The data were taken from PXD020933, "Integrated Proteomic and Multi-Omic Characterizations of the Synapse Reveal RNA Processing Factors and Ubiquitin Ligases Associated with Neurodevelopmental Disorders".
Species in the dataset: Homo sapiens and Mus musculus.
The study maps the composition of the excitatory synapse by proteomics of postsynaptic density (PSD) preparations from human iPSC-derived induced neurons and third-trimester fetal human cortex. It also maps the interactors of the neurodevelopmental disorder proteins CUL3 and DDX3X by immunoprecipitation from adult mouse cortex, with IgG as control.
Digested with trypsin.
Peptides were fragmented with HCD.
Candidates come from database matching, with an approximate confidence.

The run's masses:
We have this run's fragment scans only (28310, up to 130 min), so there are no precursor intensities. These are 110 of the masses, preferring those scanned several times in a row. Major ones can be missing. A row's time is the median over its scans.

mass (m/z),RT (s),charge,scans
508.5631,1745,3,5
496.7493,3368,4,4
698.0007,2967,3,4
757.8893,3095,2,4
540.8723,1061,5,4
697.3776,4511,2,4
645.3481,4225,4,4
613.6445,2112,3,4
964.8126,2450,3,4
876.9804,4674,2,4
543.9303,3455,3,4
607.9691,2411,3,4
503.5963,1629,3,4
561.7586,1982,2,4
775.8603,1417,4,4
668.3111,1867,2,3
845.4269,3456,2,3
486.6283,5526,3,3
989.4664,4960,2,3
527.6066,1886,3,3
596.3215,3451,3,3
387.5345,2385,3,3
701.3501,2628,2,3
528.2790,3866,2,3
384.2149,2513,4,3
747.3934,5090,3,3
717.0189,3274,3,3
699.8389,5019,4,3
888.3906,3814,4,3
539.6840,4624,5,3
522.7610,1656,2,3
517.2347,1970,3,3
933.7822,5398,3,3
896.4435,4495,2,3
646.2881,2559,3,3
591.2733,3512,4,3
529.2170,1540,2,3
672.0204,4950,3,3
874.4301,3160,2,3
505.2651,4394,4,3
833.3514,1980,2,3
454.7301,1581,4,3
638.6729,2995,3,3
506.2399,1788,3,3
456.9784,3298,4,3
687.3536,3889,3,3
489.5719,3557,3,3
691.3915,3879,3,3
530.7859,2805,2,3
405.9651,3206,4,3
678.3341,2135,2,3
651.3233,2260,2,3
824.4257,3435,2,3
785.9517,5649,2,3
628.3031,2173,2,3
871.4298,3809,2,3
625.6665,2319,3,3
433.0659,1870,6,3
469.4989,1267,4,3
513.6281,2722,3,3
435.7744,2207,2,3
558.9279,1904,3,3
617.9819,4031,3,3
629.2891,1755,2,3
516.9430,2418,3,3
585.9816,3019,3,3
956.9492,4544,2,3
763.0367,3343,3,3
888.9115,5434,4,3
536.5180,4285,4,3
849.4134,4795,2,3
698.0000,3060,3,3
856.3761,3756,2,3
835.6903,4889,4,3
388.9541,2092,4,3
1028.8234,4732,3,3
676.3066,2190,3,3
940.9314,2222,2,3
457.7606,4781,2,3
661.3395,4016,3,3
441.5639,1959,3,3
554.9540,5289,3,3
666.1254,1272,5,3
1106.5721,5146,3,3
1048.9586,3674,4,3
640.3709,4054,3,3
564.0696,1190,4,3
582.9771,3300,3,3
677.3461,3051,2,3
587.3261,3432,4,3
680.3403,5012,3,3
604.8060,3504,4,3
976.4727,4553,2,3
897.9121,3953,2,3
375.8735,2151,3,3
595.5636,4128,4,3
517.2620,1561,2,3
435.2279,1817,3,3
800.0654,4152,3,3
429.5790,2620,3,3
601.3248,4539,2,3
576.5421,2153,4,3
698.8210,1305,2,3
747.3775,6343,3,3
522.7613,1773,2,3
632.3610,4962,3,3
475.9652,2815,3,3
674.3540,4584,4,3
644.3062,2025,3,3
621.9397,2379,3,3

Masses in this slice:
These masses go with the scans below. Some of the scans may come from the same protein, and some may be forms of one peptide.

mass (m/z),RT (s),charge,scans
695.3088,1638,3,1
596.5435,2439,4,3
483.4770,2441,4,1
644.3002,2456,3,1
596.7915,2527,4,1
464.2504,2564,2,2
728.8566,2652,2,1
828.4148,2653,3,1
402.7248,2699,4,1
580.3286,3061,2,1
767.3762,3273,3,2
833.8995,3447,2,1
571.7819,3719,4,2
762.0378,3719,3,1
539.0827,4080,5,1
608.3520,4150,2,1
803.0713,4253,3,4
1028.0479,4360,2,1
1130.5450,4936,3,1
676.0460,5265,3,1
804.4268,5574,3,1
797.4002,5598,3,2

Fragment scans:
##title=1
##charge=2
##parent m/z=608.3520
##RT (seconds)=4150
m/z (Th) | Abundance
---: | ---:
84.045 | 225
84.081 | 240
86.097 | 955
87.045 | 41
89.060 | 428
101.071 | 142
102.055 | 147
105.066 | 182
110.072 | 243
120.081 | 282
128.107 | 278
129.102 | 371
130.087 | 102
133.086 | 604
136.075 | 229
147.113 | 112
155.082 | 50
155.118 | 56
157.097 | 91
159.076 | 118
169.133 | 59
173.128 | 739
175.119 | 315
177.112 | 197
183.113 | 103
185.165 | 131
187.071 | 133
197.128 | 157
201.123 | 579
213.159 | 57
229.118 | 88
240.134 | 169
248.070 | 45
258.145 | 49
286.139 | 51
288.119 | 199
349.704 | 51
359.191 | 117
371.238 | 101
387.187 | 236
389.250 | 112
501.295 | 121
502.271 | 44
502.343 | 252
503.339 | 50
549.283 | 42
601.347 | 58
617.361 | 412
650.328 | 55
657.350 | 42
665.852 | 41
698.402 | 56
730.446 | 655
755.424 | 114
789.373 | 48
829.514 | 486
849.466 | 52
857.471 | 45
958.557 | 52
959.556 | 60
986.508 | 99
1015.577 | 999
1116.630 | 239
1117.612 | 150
Peak labels: {"y1 +R": 175.12, "y3 +LT": 389.25, "y5 +DI": 617.36, "y6 +L": 730.45, "y7 +V": 829.51, "y8 +E": 958.56, "y9 +G": 1015.58, "y10 +T": 1116.63, "b2 +VT": 201.12, "b3 +G": 258.15, "b4 +E": 387.19, "y3-H2O": 371.24, "b2-H2O": 183.11, "b3-H2O": 240.13, "a2": 173.13, "a4": 359.19, "int. TG": 159.08, "int. VL-CO": 185.17, "int. GE": 187.07, "int. VL": 213.16, "int. EV": 229.12, "int. GEV": 286.14, "int. TGE": 288.12, "imm E-H2O": 84.05, "imm L/I": 86.10, "imm E": 102.06, "y8+i": 959.56}
Best match: VTGEVLDILTR, probability 99%
Source protein: Flotillin-1 (FLOT1, O75955)

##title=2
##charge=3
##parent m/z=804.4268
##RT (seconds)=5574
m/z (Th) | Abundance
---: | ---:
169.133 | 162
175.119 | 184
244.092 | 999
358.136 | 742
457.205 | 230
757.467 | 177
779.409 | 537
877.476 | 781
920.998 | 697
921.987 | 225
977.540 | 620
Peak labels: {"y1 +R": 175.12, "y6": 757.47, "y12^2": 779.41, "y14^2 +PV": 877.48, "y15^2 +S": 921.00, "y16^2 +L": 977.54, "b2 +DQ": 244.09, "b3 +N": 358.14, "b4 +V": 457.21}
Best match: DQNVLSPVNC[+57.0215]WNLLLNQVKR picked at isotope +1, probability 90%
Source protein: SLIT-ROBO Rho GTPase-activating protein 2 (SRGAP2, O75044) (or a close relative)

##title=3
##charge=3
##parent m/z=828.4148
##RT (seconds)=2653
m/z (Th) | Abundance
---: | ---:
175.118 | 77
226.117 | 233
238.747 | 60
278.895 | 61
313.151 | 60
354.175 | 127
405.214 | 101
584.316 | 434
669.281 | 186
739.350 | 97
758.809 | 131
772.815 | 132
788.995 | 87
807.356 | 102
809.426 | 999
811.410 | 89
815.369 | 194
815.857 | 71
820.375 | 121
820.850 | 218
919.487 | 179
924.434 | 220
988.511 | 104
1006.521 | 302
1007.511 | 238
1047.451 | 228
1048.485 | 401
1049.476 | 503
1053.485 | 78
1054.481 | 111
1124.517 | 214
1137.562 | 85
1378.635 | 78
Peak labels: {"y1 +R": 175.12, "y5": 584.32, "y8 +PGA": 809.43, "y8^2": 405.21, "y9 +D": 924.43, "y10 +E": 1053.49, "y11 +A": 1124.52, "y14^2 +PQQ": 739.35, "b9": 919.49, "b10 +S": 1006.52, "b10-H2O": 988.51, "int. PQ": 226.12, "int. SPQ": 313.15, "int. PQQ": 354.18, "int. PQQAED": 669.28}
Best match: SVPHTNGLLSPQQAEDPGAPSPQR, probability 90%
Source protein: T-box brain protein 1 (TBR1, Q16650)

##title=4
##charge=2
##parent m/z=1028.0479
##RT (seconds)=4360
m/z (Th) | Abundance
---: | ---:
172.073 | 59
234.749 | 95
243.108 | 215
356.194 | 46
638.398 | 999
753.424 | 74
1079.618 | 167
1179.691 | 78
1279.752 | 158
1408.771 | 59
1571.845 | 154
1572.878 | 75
Peak labels: {"y6": 638.40, "y7 +D": 753.42, "y10 +QVV": 1079.62, "y12 +TV": 1279.75, "y13 +E": 1408.77, "y14 +Y": 1571.85, "b2 +GN": 172.07, "b3 +A": 243.11, "b4 +L": 356.19}
Best match: GNALQYETVQVVDPGPVLR, probability 99%
Source protein: Plexin-A4 (PLXNA4, Q9HCM2)

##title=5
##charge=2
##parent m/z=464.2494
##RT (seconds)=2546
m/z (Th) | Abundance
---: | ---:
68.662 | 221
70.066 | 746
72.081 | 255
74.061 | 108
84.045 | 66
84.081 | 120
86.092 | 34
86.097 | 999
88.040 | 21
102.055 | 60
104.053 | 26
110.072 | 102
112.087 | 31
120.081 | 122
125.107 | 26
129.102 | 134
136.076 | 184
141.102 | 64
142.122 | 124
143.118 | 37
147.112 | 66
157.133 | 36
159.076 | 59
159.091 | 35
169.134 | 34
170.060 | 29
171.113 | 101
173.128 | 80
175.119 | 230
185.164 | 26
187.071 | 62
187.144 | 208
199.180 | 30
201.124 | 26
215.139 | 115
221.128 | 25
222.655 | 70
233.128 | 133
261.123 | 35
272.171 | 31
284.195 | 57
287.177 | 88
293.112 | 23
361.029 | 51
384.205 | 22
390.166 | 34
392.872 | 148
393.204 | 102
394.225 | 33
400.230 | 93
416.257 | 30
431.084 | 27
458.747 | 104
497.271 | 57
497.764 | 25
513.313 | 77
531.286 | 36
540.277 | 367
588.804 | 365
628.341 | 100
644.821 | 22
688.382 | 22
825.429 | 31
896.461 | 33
Peak labels: {"y1 +R": 175.12, "y2 +P": 272.17, "y4 +GA": 400.23, "y5 +L": 513.31, "y6 +D": 628.34, "b2 +DA": 187.07, "a1": 88.04, "a2": 159.08, "imm P": 70.07, "imm L/I": 86.10, "imm R-NH3": 112.09}
Best match: DALDLGAPR, probability 99%
Source protein: Cadherin EGF LAG seven-pass G-type receptor 3 (CELSR3, Q9NYQ7)

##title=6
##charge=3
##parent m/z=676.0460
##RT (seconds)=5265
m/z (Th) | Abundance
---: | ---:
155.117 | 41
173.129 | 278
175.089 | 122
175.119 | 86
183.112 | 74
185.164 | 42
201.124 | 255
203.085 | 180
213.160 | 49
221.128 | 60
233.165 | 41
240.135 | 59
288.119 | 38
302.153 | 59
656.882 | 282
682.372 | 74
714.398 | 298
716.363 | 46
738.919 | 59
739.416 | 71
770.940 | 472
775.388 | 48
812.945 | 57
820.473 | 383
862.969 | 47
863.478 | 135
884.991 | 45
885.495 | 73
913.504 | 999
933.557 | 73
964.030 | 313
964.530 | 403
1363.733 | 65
Peak labels: {"y1 +R": 175.12, "y6": 716.36, "y11^2": 656.88, "y12^2 +D": 714.40, "y13^2 +L": 770.94, "y14^2 +V": 820.47, "y15^2 +E": 884.99, "y16^2 +G": 913.50, "y17^2 +T": 964.03, "b2 +VT": 201.12, "b2-H2O": 183.11, "b3-H2O": 240.14, "a2": 173.13, "int. VL-CO": 185.16, "int. VL": 213.16, "int. TGE": 288.12, "y15^2+i": 885.50, "y17^2+i": 964.53}
Best match: VTGEVLDILTRLPESVER, probability 99%
Source protein: Flotillin-1 (FLOT1, O75955)

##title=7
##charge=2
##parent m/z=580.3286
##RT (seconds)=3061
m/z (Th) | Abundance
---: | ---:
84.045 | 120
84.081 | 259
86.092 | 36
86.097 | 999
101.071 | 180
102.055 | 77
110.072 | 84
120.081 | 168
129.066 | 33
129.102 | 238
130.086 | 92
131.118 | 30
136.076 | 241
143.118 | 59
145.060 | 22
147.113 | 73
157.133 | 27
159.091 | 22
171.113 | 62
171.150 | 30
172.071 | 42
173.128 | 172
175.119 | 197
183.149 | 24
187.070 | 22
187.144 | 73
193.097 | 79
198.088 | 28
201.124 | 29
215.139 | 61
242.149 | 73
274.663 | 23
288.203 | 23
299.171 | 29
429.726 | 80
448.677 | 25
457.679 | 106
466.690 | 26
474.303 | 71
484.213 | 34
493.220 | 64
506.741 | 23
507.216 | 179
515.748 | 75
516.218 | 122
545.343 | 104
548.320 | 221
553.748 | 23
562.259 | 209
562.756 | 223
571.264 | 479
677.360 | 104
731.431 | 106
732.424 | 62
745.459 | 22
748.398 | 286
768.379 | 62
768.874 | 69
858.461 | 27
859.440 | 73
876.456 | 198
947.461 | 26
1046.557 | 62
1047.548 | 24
Peak labels: {"y1 +R": 175.12, "y4 +PLY": 548.32, "y5 +E": 677.36, "y6 +A": 748.40, "y7 +Q": 876.46, "y9 +GI": 1046.56, "b2 +LG": 171.11, "y7-NH3": 859.44, "y7-H2O^2": 429.73, "a2": 143.12, "int. GIQ": 299.17, "imm E-H2O": 84.05, "imm L/I": 86.10, "imm Q": 101.07, "imm E": 102.06, "imm Y": 136.08}
Best match: LGIQAEPLYR, probability 99%
Source protein: Microtubule-associated protein 1A (MAP1A, P78559)

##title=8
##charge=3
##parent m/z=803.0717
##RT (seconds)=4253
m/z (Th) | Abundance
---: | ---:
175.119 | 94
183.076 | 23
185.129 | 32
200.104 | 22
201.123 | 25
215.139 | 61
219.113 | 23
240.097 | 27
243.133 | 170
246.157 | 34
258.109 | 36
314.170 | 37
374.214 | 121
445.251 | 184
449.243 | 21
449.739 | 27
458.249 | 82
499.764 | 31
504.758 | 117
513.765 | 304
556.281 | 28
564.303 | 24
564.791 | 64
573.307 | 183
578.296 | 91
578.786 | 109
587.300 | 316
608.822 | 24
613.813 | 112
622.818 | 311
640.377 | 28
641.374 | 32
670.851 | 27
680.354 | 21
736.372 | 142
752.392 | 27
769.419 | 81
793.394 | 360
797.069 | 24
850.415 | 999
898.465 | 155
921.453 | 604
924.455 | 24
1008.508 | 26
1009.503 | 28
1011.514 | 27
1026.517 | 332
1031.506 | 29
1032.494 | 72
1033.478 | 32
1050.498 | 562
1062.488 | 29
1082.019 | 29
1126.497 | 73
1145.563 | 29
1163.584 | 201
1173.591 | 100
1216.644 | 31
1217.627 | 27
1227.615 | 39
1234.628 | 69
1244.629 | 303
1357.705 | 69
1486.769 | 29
Peak labels: {"y1 +R": 175.12, "y2 +A": 246.16, "y4 +GA": 374.21, "y5 +A": 445.25, "y6 +Q": 573.31, "y7 +Y": 736.37, "y8 +G": 793.39, "y9 +G": 850.42, "y10 +A": 921.45, "y11 +E": 1050.50, "y12 +L": 1163.58, "y13 +A": 1234.63, "b5": 640.38, "b6 +E": 769.42, "b7 +E": 898.47, "b7^2": 449.74, "b8 +Q": 1026.52, "b8^2": 513.77, "b9 +F": 1173.59, "b9^2": 587.30, "b10 +A": 1244.63, "b10^2": 622.82, "b11 +L": 1357.71, "b12 +E": 1486.77, "y6-NH3": 556.28, "y11-H2O": 1032.49, "y11-NH3": 1033.48, "y12-H2O": 1145.56, "b6-NH3": 752.39, "b8-H2O": 1008.51, "b8-NH3": 1009.50, "b8-H2O^2": 504.76, "b9-H2O^2": 578.30, "b9-NH3^2": 578.79, "b10-NH3": 1227.62, "b10-H2O^2": 613.81, "b11-NH3^2": 670.85, "parent-H2O^3": 797.07, "int. AL": 185.13, "int. QA": 200.10, "int. EL-CO": 215.14, "int. FA": 219.11, "int. EQ-H2O": 240.10, "int. EL": 243.13, "int. EQ": 258.11, "int. ALE": 314.17}
Best match: QLRELEEQFALEAGGYQAGAAR, probability 99%
Source protein: Peripherin (PRPH, P41219)

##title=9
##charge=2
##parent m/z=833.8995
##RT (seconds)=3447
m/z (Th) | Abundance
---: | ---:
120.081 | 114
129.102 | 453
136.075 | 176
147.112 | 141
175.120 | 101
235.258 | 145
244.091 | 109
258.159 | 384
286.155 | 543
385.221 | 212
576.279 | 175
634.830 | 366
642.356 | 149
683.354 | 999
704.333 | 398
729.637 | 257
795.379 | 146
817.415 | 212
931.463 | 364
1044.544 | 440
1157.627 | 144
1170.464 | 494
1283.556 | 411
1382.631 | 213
Peak labels: {"y1 +R": 175.12, "y5": 576.28, "y6 +Q": 704.33, "y7 +I": 817.42, "y8 +N": 931.46, "y9 +L": 1044.54, "y10 +I": 1157.63, "y2-NH3": 286.16, "imm Y": 136.08}
Best match: GYEC[+57.0215]ILNIQGSEQR, probability 99%
Source protein: Plexin-A4 (PLXNA4, Q9HCM2)

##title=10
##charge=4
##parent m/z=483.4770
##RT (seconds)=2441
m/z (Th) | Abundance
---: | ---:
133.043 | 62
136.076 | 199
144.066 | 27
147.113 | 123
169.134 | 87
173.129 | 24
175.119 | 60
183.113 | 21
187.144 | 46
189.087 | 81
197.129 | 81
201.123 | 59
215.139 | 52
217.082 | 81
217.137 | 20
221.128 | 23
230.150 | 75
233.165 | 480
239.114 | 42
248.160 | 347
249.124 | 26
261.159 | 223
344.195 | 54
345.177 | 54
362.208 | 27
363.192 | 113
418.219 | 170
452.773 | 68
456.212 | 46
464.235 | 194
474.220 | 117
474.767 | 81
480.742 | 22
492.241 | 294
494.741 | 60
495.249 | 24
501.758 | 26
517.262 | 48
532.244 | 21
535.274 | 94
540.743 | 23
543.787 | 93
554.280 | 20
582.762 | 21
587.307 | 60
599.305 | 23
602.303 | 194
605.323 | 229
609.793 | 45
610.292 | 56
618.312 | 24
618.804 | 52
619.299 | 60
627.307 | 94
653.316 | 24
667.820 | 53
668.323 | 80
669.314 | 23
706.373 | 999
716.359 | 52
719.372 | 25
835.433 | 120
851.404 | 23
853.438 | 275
Peak labels: {"y1 +K": 147.11, "y2 +T": 248.16, "y3 +D": 363.19, "y4 +T": 464.24, "y5 +A": 535.27, "y9^2": 540.74, "b2 +DT": 217.08, "b3 +K": 345.18, "b4 +E": 474.22, "b5 +I": 587.31, "b8^2 +YTH": 494.74, "b10^2 +FT": 618.80, "y2-H2O": 230.15, "y5-H2O": 517.26, "b4-H2O": 456.21, "b10-H2O^2": 609.79, "a2": 189.09, "imm C(cam)": 133.04, "imm Y": 136.08, "b10-H2O^2+i": 610.29}
Best match: DTKEIYTHFTC[+57.0215]ATDTK, probability 99%
Source protein: Guanine nucleotide-binding protein G(i) subunit alpha-2 (GNAI2, P04899) (or a close relative)

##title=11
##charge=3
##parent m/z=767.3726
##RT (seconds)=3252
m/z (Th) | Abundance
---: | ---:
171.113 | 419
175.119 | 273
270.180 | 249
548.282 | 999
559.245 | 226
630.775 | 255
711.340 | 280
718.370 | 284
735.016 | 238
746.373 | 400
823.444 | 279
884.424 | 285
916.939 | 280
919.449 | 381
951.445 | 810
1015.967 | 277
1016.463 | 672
Peak labels: {"y1 +R": 175.12, "y4 +PFE": 548.28, "y6 +FK": 823.44, "y15^2": 951.45, "y16^2 +E": 1015.97, "b2 +VA": 171.11, "b3 +V": 270.18, "y15-CH4SO^2": 919.45}
Best match: VAVEAPM[+15.9949]REEYADFKPFER, probability 90%
Source protein: Reticulon-4 (RTN4, Q9NQC3)

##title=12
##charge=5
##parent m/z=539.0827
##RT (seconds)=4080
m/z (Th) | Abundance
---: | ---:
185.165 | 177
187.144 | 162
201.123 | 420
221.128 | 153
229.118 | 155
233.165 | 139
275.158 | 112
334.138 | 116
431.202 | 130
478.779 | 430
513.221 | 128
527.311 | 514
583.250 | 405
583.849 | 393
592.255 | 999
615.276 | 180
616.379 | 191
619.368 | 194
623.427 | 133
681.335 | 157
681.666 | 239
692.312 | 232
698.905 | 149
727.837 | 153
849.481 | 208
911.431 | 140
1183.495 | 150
Peak labels: {"y4": 615.28, "y8^2": 513.22, "y10 +GT": 1183.50, "y10^2": 592.26, "y12^2 +SL": 692.31, "y13^2 +A": 727.84, "b6": 623.43, "b9^2 +FGE": 478.78, "b10^2 +P": 527.31, "b11^2 +I": 583.85, "b12^2 +A": 619.37, "y10-H2O^2": 583.25, "int. SL": 201.12, "int. FGE": 334.14}
Best match: KKGPLVFGEPIAASLGTDGTHYW[+31.9898]SK, probability 40%
Source protein: Dihydropyrimidinase-related protein 1 (CRMP1, Q14194), if the peptide is right

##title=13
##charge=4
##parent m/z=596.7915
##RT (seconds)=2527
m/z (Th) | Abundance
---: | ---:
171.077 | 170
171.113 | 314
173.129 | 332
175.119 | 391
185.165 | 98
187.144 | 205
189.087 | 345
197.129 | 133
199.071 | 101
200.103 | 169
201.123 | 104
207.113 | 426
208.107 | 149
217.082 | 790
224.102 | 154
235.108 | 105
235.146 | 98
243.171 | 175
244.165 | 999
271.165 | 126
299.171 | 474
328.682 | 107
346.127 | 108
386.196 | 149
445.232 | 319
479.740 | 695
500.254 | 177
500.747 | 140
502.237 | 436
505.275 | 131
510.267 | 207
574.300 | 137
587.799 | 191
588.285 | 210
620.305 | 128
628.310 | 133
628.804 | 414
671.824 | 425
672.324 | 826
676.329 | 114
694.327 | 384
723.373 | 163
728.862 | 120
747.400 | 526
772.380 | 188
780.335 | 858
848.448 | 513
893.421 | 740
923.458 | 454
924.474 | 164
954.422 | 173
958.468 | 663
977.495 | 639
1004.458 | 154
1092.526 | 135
Peak labels: {"y1 +R": 175.12, "y5^2": 328.68, "y6^2 +D": 386.20, "y8^2 +ID": 500.25, "y12^2": 672.32, "y13^2 +L": 728.86, "y14^2 +S": 772.38, "b6": 694.33, "b12^2": 628.80}
Best match: NLHQSNFSLSGAQ[+0.9840]IDDNNPRR, probability 75% / NLHQSNFSLSGAQIDDNNPRR picked at isotope +1, probability 5%
A deamidated peptide is hard to tell from a heavier isotope of the unmodified one.
Source protein: Dihydropyrimidinase-related protein 1 (CRMP1, Q14194), if the peptide is right

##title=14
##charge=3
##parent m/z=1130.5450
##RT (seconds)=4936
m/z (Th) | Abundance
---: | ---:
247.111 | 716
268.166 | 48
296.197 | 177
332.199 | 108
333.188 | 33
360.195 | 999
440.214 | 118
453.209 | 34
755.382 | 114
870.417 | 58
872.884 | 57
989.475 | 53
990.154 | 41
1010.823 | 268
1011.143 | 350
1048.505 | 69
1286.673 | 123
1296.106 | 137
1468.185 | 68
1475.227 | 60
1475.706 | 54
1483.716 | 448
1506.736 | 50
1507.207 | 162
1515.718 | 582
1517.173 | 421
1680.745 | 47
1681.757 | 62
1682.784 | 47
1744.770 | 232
Peak labels: {"y3 +GTR": 333.19, "y6 +FFQ": 755.38, "y7 +D": 870.42, "y16": 1744.77, "y16^2": 872.88, "y23^2": 1296.11, "y28^2": 1515.72, "b2 +M[+15.9949]V": 247.11, "b3 +I": 360.20, "y19-H2O^2": 1048.51, "y28-CH4SO^2": 1483.72, "y28-NH3^2": 1507.21, "b3-CH4SO": 296.20, "a3": 332.20, "int. IPG": 268.17, "int. PGGID": 440.21}
Best match: M[+15.9949]VIPGGIDVNTYLQKPSQGM[+15.9949]TAADDFFQGTR, probability 60%
Source protein: Dihydropyrimidinase-related protein 1 (CRMP1, Q14194), if the peptide is right

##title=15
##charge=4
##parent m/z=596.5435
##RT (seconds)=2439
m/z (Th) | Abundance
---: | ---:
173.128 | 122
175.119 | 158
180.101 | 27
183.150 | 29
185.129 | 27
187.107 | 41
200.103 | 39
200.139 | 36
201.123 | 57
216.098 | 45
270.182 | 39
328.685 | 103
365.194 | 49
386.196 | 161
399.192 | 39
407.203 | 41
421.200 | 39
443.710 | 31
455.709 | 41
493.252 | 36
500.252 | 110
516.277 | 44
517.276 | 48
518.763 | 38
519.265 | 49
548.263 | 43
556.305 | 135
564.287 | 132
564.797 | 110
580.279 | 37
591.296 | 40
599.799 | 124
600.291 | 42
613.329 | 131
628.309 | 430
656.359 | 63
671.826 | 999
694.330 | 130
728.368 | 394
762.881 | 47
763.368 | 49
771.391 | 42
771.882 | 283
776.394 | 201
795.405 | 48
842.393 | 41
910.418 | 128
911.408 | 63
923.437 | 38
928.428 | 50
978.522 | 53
Peak labels: {"y1 +R": 175.12, "y5": 656.36, "y5^2": 328.69, "y6 +D": 771.39, "y6^2": 386.20, "y7^2 +D": 443.71, "y8^2 +I": 500.25, "y9^2 +Q": 564.29, "y10^2 +A": 599.80, "y11^2 +G": 628.31, "y12^2 +S": 671.83, "y13^2 +L": 728.37, "y14^2 +S": 771.88, "b3 +NLH": 365.19, "b4 +Q": 493.25, "b5 +S": 580.28, "b6 +N": 694.33, "b7^2 +F": 421.20, "b8 +S": 928.43, "y14-H2O^2": 762.88, "y14-NH3^2": 763.37, "b8-H2O": 910.42, "b8-NH3": 911.41, "b8-H2O^2": 455.71, "a2": 200.14, "int. SL-CO": 173.13, "int. AQ": 200.10, "int. SL": 201.12, "int. QS": 216.10}
Best match: NLHQSNFSLSGAQIDDNNPRR, probability 99%
Source protein: Dihydropyrimidinase-related protein 1 (CRMP1, Q14194)

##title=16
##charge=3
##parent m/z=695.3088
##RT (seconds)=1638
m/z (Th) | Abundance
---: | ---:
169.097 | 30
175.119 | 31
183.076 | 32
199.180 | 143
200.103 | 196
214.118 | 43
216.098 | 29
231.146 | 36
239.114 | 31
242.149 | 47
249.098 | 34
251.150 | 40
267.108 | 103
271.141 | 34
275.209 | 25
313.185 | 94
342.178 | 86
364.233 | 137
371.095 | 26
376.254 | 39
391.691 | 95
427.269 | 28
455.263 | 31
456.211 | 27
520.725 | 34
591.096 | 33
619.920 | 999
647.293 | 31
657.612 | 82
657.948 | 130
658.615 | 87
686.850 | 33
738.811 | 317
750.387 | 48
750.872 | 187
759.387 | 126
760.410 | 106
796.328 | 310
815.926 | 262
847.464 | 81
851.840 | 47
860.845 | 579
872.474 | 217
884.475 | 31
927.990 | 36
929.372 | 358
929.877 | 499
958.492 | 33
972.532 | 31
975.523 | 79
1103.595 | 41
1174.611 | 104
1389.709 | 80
Peak labels: {"y1 +R": 175.12, "y5^2": 391.69, "y6^2 +E": 456.21, "y11^2": 738.81, "y12^2 +D": 796.33, "y13^2 +E": 860.85, "y14^2 +H": 929.37, "y14^3": 619.92, "y15^3 +I": 657.61, "b3 +IIH": 364.23, "y13-H2O^2": 851.84, "a2": 199.18, "y15^3+i": 657.95, "y14^2+i": 929.88}
Best match: IIHEDGYSEEEC[+57.0215]RQYR, probability 99%
Source protein: Guanine nucleotide-binding protein G(i) subunit alpha-2 (GNAI2, P04899)
Another precursor seems to contribute: AAAQLLQSQAQQSGAQQTKK (3+, m/z 695.71): b3 214.12, y2 275.21, b4 342.18, y3 376.25, b5 455.26, y8 847.46, y9 975.52, y11 1174.61, y13 1389.71

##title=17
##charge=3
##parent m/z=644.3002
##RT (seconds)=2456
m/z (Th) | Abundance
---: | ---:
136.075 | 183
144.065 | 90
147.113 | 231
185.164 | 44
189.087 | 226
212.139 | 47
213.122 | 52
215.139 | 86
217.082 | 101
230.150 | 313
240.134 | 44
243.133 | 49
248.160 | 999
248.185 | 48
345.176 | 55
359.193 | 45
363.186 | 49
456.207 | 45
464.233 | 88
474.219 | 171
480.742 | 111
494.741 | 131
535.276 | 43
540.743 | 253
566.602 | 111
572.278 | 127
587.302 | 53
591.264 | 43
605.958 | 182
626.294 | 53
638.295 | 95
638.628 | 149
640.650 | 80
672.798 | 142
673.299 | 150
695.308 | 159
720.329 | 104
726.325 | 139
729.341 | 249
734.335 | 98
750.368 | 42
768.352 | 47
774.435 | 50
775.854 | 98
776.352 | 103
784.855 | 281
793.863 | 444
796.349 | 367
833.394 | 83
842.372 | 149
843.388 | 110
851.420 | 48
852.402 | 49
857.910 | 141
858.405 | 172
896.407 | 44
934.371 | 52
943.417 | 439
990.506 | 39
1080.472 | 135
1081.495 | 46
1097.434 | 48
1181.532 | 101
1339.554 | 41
The same neutral mass as scan 10, in a different charge state and at about the same time. Recurring here: scan 10's b5, b8^2, y1, y2, y3, y4, y5 and y9^2.
Peak labels: {"y1 +K": 147.11, "y2 +T": 248.16, "y3 +D": 363.19, "y4 +T": 464.23, "y5 +A": 535.28, "y6 +C[+57.0215]": 695.31, "y7 +T": 796.35, "y8 +F": 943.42, "y9 +H": 1080.47, "y9^2": 540.74, "y10 +T": 1181.53, "y10^2": 591.26, "y11^2 +Y": 672.80, "y12^2 +I": 729.34, "y13^2 +E": 793.86, "y14^2 +K": 857.91, "y14^3": 572.28, "y15^3 +T": 605.96, "b2 +DT": 217.08, "b3 +K": 345.18, "b4 +E": 474.22, "b5 +I": 587.30, "b6 +Y": 750.37, "b7 +T": 851.42, "b8^2 +H": 494.74, "b12^2": 734.34, "b13^2 +T": 784.86, "b14^2 +D": 842.37, "y2-H2O": 230.15, "y12-H2O^2": 720.33, "b4-H2O": 456.21, "b7-H2O": 833.39, "b13-H2O^2": 775.85, "b13-NH3^2": 776.35, "a2": 189.09, "parent-H2O^3": 638.30, "parent-NH3^3": 638.63, "int. EI-CO": 215.14, "int. EI": 243.13, "int. TKE": 359.19, "imm Y": 136.08, "y11^2+i": 673.30, "y14^2+i": 858.41}
Best match: DTKEIYTHFTC[+57.0215]ATDTK, probability 99%
Source protein: Guanine nucleotide-binding protein G(i) subunit alpha-2 (GNAI2, P04899) (or a close relative)

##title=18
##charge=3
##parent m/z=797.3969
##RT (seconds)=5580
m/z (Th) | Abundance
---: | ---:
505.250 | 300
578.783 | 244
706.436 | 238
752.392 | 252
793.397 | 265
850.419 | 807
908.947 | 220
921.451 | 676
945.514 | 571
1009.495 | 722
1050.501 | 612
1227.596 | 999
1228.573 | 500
Compared with scan 8, the neutral mass is about 17.02 Da lighter. Shared peaks include scan 8's y8, y9, y10 and y11. Shifted by that mass, divided by the ion's charge: that scan's b6 to 752.39, b8 to 1009.50, b8^2 to 505.25, b9^2 to 578.78, b10 to 1227.60.
Peak labels: {"y8": 793.40, "y9 +G": 850.42, "y10 +A": 921.45, "y11 +E": 1050.50, "b6": 752.39, "b8 +EQ": 1009.50, "b8^2": 505.25, "b9^2 +F": 578.78, "b10 +A": 1227.60}
Best match: [-17.0265]-QLRELEEQFALEAGGYQAGAAR, probability 90%
Source protein: Peripherin (PRPH, P41219)

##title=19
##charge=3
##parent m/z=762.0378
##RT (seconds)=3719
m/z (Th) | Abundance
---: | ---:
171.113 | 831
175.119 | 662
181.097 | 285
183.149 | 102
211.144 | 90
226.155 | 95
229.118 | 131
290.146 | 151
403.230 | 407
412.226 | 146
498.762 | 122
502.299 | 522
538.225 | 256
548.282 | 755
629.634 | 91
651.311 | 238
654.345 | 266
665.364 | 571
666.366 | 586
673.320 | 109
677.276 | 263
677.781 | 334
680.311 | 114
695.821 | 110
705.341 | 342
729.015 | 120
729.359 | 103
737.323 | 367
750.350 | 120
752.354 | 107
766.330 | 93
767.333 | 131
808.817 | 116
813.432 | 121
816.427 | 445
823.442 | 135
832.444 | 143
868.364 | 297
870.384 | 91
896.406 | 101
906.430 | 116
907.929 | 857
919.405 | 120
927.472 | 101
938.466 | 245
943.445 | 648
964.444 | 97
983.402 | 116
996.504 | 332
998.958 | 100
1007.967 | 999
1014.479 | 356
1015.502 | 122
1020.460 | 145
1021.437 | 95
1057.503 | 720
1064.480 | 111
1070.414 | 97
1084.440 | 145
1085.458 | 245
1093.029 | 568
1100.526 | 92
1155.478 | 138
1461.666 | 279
Compared with scan 11, this peptide measures about 16.00 Da lighter. The peaks in common include that scan's b2, y1, y4 and y6. Moved by the same mass, divided by the ion's charge: that scan's y15^2 to 943.45, y16^2 to 1007.97.
Peak labels: {"y1 +R": 175.12, "y4 +PFE": 548.28, "y6 +FK": 823.44, "y6^2": 412.23, "y7 +D": 938.47, "y10^2 +EYA": 651.31, "y14^2": 907.93, "y15^2 +A": 943.45, "y16^2 +E": 1007.97, "y17^2 +V": 1057.50, "y17^3": 705.34, "y18^2 +A": 1093.03, "y18^3": 729.02, "b2 +VA": 171.11, "b13": 1461.67, "y16-H2O^2": 998.96, "int. KP": 226.16, "int. VE": 229.12}
Best match: VAVEAPMREEYADFKPFER, probability 98%
Source protein: Reticulon-4 (RTN4, Q9NQC3)

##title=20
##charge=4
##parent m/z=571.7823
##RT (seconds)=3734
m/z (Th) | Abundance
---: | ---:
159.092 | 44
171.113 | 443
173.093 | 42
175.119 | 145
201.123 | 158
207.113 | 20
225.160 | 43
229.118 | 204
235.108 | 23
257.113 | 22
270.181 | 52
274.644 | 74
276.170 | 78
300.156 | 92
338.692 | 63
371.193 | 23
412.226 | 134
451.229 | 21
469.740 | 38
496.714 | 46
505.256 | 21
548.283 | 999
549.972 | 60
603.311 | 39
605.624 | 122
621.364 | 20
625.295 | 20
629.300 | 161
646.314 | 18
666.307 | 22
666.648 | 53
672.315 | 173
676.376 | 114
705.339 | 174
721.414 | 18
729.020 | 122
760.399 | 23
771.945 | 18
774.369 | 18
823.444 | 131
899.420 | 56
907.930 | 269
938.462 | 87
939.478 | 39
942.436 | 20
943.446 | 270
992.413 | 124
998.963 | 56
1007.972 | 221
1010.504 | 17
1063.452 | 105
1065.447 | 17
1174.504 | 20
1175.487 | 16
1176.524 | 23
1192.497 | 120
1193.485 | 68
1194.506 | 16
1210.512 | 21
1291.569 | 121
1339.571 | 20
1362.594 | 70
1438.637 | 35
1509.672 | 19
Same neutral mass as scan 19, at another charge and at about the same time. The peaks in common include scan 19's y4, y6, y6^2, y14^2, y15^2, y16^2, y17^3 and y18^3.
Peak labels: {"y1 +R": 175.12, "y3 +FE": 451.23, "y4 +P": 548.28, "y4^2": 274.64, "y5 +K": 676.38, "y5^2": 338.69, "y6 +F": 823.44, "y6^2": 412.23, "y7^2 +D": 469.74, "y8^2 +A": 505.26, "y14^2": 907.93, "y14^3": 605.62, "y15^2 +A": 943.45, "y15^3": 629.30, "y16^2 +E": 1007.97, "y16^3": 672.32, "y17^3 +V": 705.34, "y18^3 +A": 729.02, "b2 +VA": 171.11, "b3 +V": 270.18, "y14-NH3^2": 899.42, "y16-H2O^2": 998.96, "int. VE-CO": 201.12, "int. YA-CO": 207.11, "int. VE": 229.12, "int. YA": 235.11, "int. FK": 276.17, "int. AVE": 300.16, "int. AVEA": 371.19}
Best match: VAVEAPMREEYADFKPFER, probability 99%
Source protein: Reticulon-4 (RTN4, Q9NQC3)

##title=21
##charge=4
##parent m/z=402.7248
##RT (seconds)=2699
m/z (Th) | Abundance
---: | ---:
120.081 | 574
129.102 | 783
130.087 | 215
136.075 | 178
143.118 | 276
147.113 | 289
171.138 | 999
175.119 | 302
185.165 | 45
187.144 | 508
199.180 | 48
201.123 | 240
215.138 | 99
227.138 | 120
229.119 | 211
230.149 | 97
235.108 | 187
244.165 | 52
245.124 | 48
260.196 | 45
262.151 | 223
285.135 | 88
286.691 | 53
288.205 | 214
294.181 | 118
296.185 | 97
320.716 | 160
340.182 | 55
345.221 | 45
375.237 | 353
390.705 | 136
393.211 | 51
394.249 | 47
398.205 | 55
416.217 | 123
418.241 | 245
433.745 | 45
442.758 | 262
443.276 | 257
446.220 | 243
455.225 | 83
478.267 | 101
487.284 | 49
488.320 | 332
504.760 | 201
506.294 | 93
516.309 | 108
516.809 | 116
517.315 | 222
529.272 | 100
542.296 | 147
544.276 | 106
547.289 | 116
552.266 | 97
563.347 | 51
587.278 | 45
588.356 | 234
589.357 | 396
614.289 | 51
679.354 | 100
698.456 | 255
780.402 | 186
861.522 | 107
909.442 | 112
Peak labels: {"y1 +K": 147.11, "y2 +F": 294.18, "y4 +FT": 542.30, "y5 +H": 679.35, "y5^2": 340.18, "y6 +T": 780.40, "y6^2": 390.71, "y7 +E": 909.44, "y7^2": 455.23, "y8^2 +V": 504.76, "b5": 487.28, "y1-H2O": 129.10, "y1-NH3": 130.09, "y7-H2O^2": 446.22, "imm F": 120.08}
Best match: VKTTGIVETHFTFK, probability 99%
Source protein: Guanine nucleotide-binding protein G(i) subunit alpha-2 (GNAI2, P04899) (or a close relative)

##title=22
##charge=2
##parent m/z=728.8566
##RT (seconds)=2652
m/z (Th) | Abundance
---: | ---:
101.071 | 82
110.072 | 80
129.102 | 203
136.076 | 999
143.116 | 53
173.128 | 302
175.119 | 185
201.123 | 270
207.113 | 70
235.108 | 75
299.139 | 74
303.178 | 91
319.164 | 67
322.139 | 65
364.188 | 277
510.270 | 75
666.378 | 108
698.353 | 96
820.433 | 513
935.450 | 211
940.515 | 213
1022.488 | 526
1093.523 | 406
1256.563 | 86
Peak labels: {"y1 +R": 175.12, "y9": 1093.52, "b2 +VT": 201.12, "b3 +Y": 364.19, "a2": 173.13, "imm Q": 101.07, "imm Y": 136.08}
Best match: VTYDDVQVNFTR, probability 35%
Source protein: Predicted gene 14399 (Gm14399, A2ARW8, Mus musculus), if the peptide is right

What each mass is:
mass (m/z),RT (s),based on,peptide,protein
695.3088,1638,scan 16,IIHEDGYSEEEC[+57.0215]RQYR,GNAI2
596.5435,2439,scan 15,NLHQSNFSLSGAQIDDNNPRR,CRMP1
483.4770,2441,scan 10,DTKEIYTHFTC[+57.0215]ATDTK,GNAI2 (or a close relative)
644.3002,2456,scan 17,DTKEIYTHFTC[+57.0215]ATDTK,GNAI2 (or a close relative)
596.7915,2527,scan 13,NLHQSNFSLSGAQ[+0.9840]IDDNNPRR (uncertain),"CRMP1, if the peptide is right"
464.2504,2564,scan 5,DALDLGAPR,CELSR3
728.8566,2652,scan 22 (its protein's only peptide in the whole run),VTYDDVQVNFTR (only a guess),"Predicted gene 14399 (A2ARW8), if the peptide is right (rests on one peptide)"
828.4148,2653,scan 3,SVPHTNGLLSPQQAEDPGAPSPQR,TBR1
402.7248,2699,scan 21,VKTTGIVETHFTFK,GNAI2 (or a close relative)
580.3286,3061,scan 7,LGIQAEPLYR,MAP1A
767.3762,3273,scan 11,VAVEAPM[+15.9949]REEYADFKPFER,RTN4
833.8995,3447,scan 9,GYEC[+57.0215]ILNIQGSEQR,PLXNA4
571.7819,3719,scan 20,VAVEAPMREEYADFKPFER,RTN4
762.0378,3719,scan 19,VAVEAPMREEYADFKPFER,RTN4
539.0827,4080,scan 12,KKGPLVFGEPIAASLGTDGTHYW[+31.9898]SK (only a guess),"CRMP1, if the peptide is right"
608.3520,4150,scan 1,VTGEVLDILTR,FLOT1
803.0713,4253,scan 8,QLRELEEQFALEAGGYQAGAAR,PRPH
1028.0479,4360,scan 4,GNALQYETVQVVDPGPVLR,PLXNA4
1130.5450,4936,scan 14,M[+15.9949]VIPGGIDVNTYLQKPSQGM[+15.9949]TAADDFFQGTR (uncertain),"CRMP1, if the peptide is right"
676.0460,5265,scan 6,VTGEVLDILTRLPESVER,FLOT1
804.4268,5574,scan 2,DQNVLSPVNC[+57.0215]WNLLLNQVKR picked at isotope +1,SRGAP2 (or a close relative)
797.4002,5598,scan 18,[-17.0265]-QLRELEEQFALEAGGYQAGAAR,PRPH

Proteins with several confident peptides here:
- Scans 1 and 6: 2 peptides of Flotillin-1 (FLOT1, O75955). These scans cover residues 393-410 of its 427 residues.
- Scans 4 and 9: 2 peptides of Plexin-A4 (PLXNA4, Q9HCM2). These scans cover residues 465-483 and 736-749 of its 1894 residues.
- Scans 10, 16, 17 and 21: 3 peptides of Guanine nucleotide-binding protein G(i) subunit alpha-2 (GNAI2, P04899). These scans cover residues 55-70, 180-193 and 316-331 of its 355 residues. 2 of the peptides could also come from a close relative.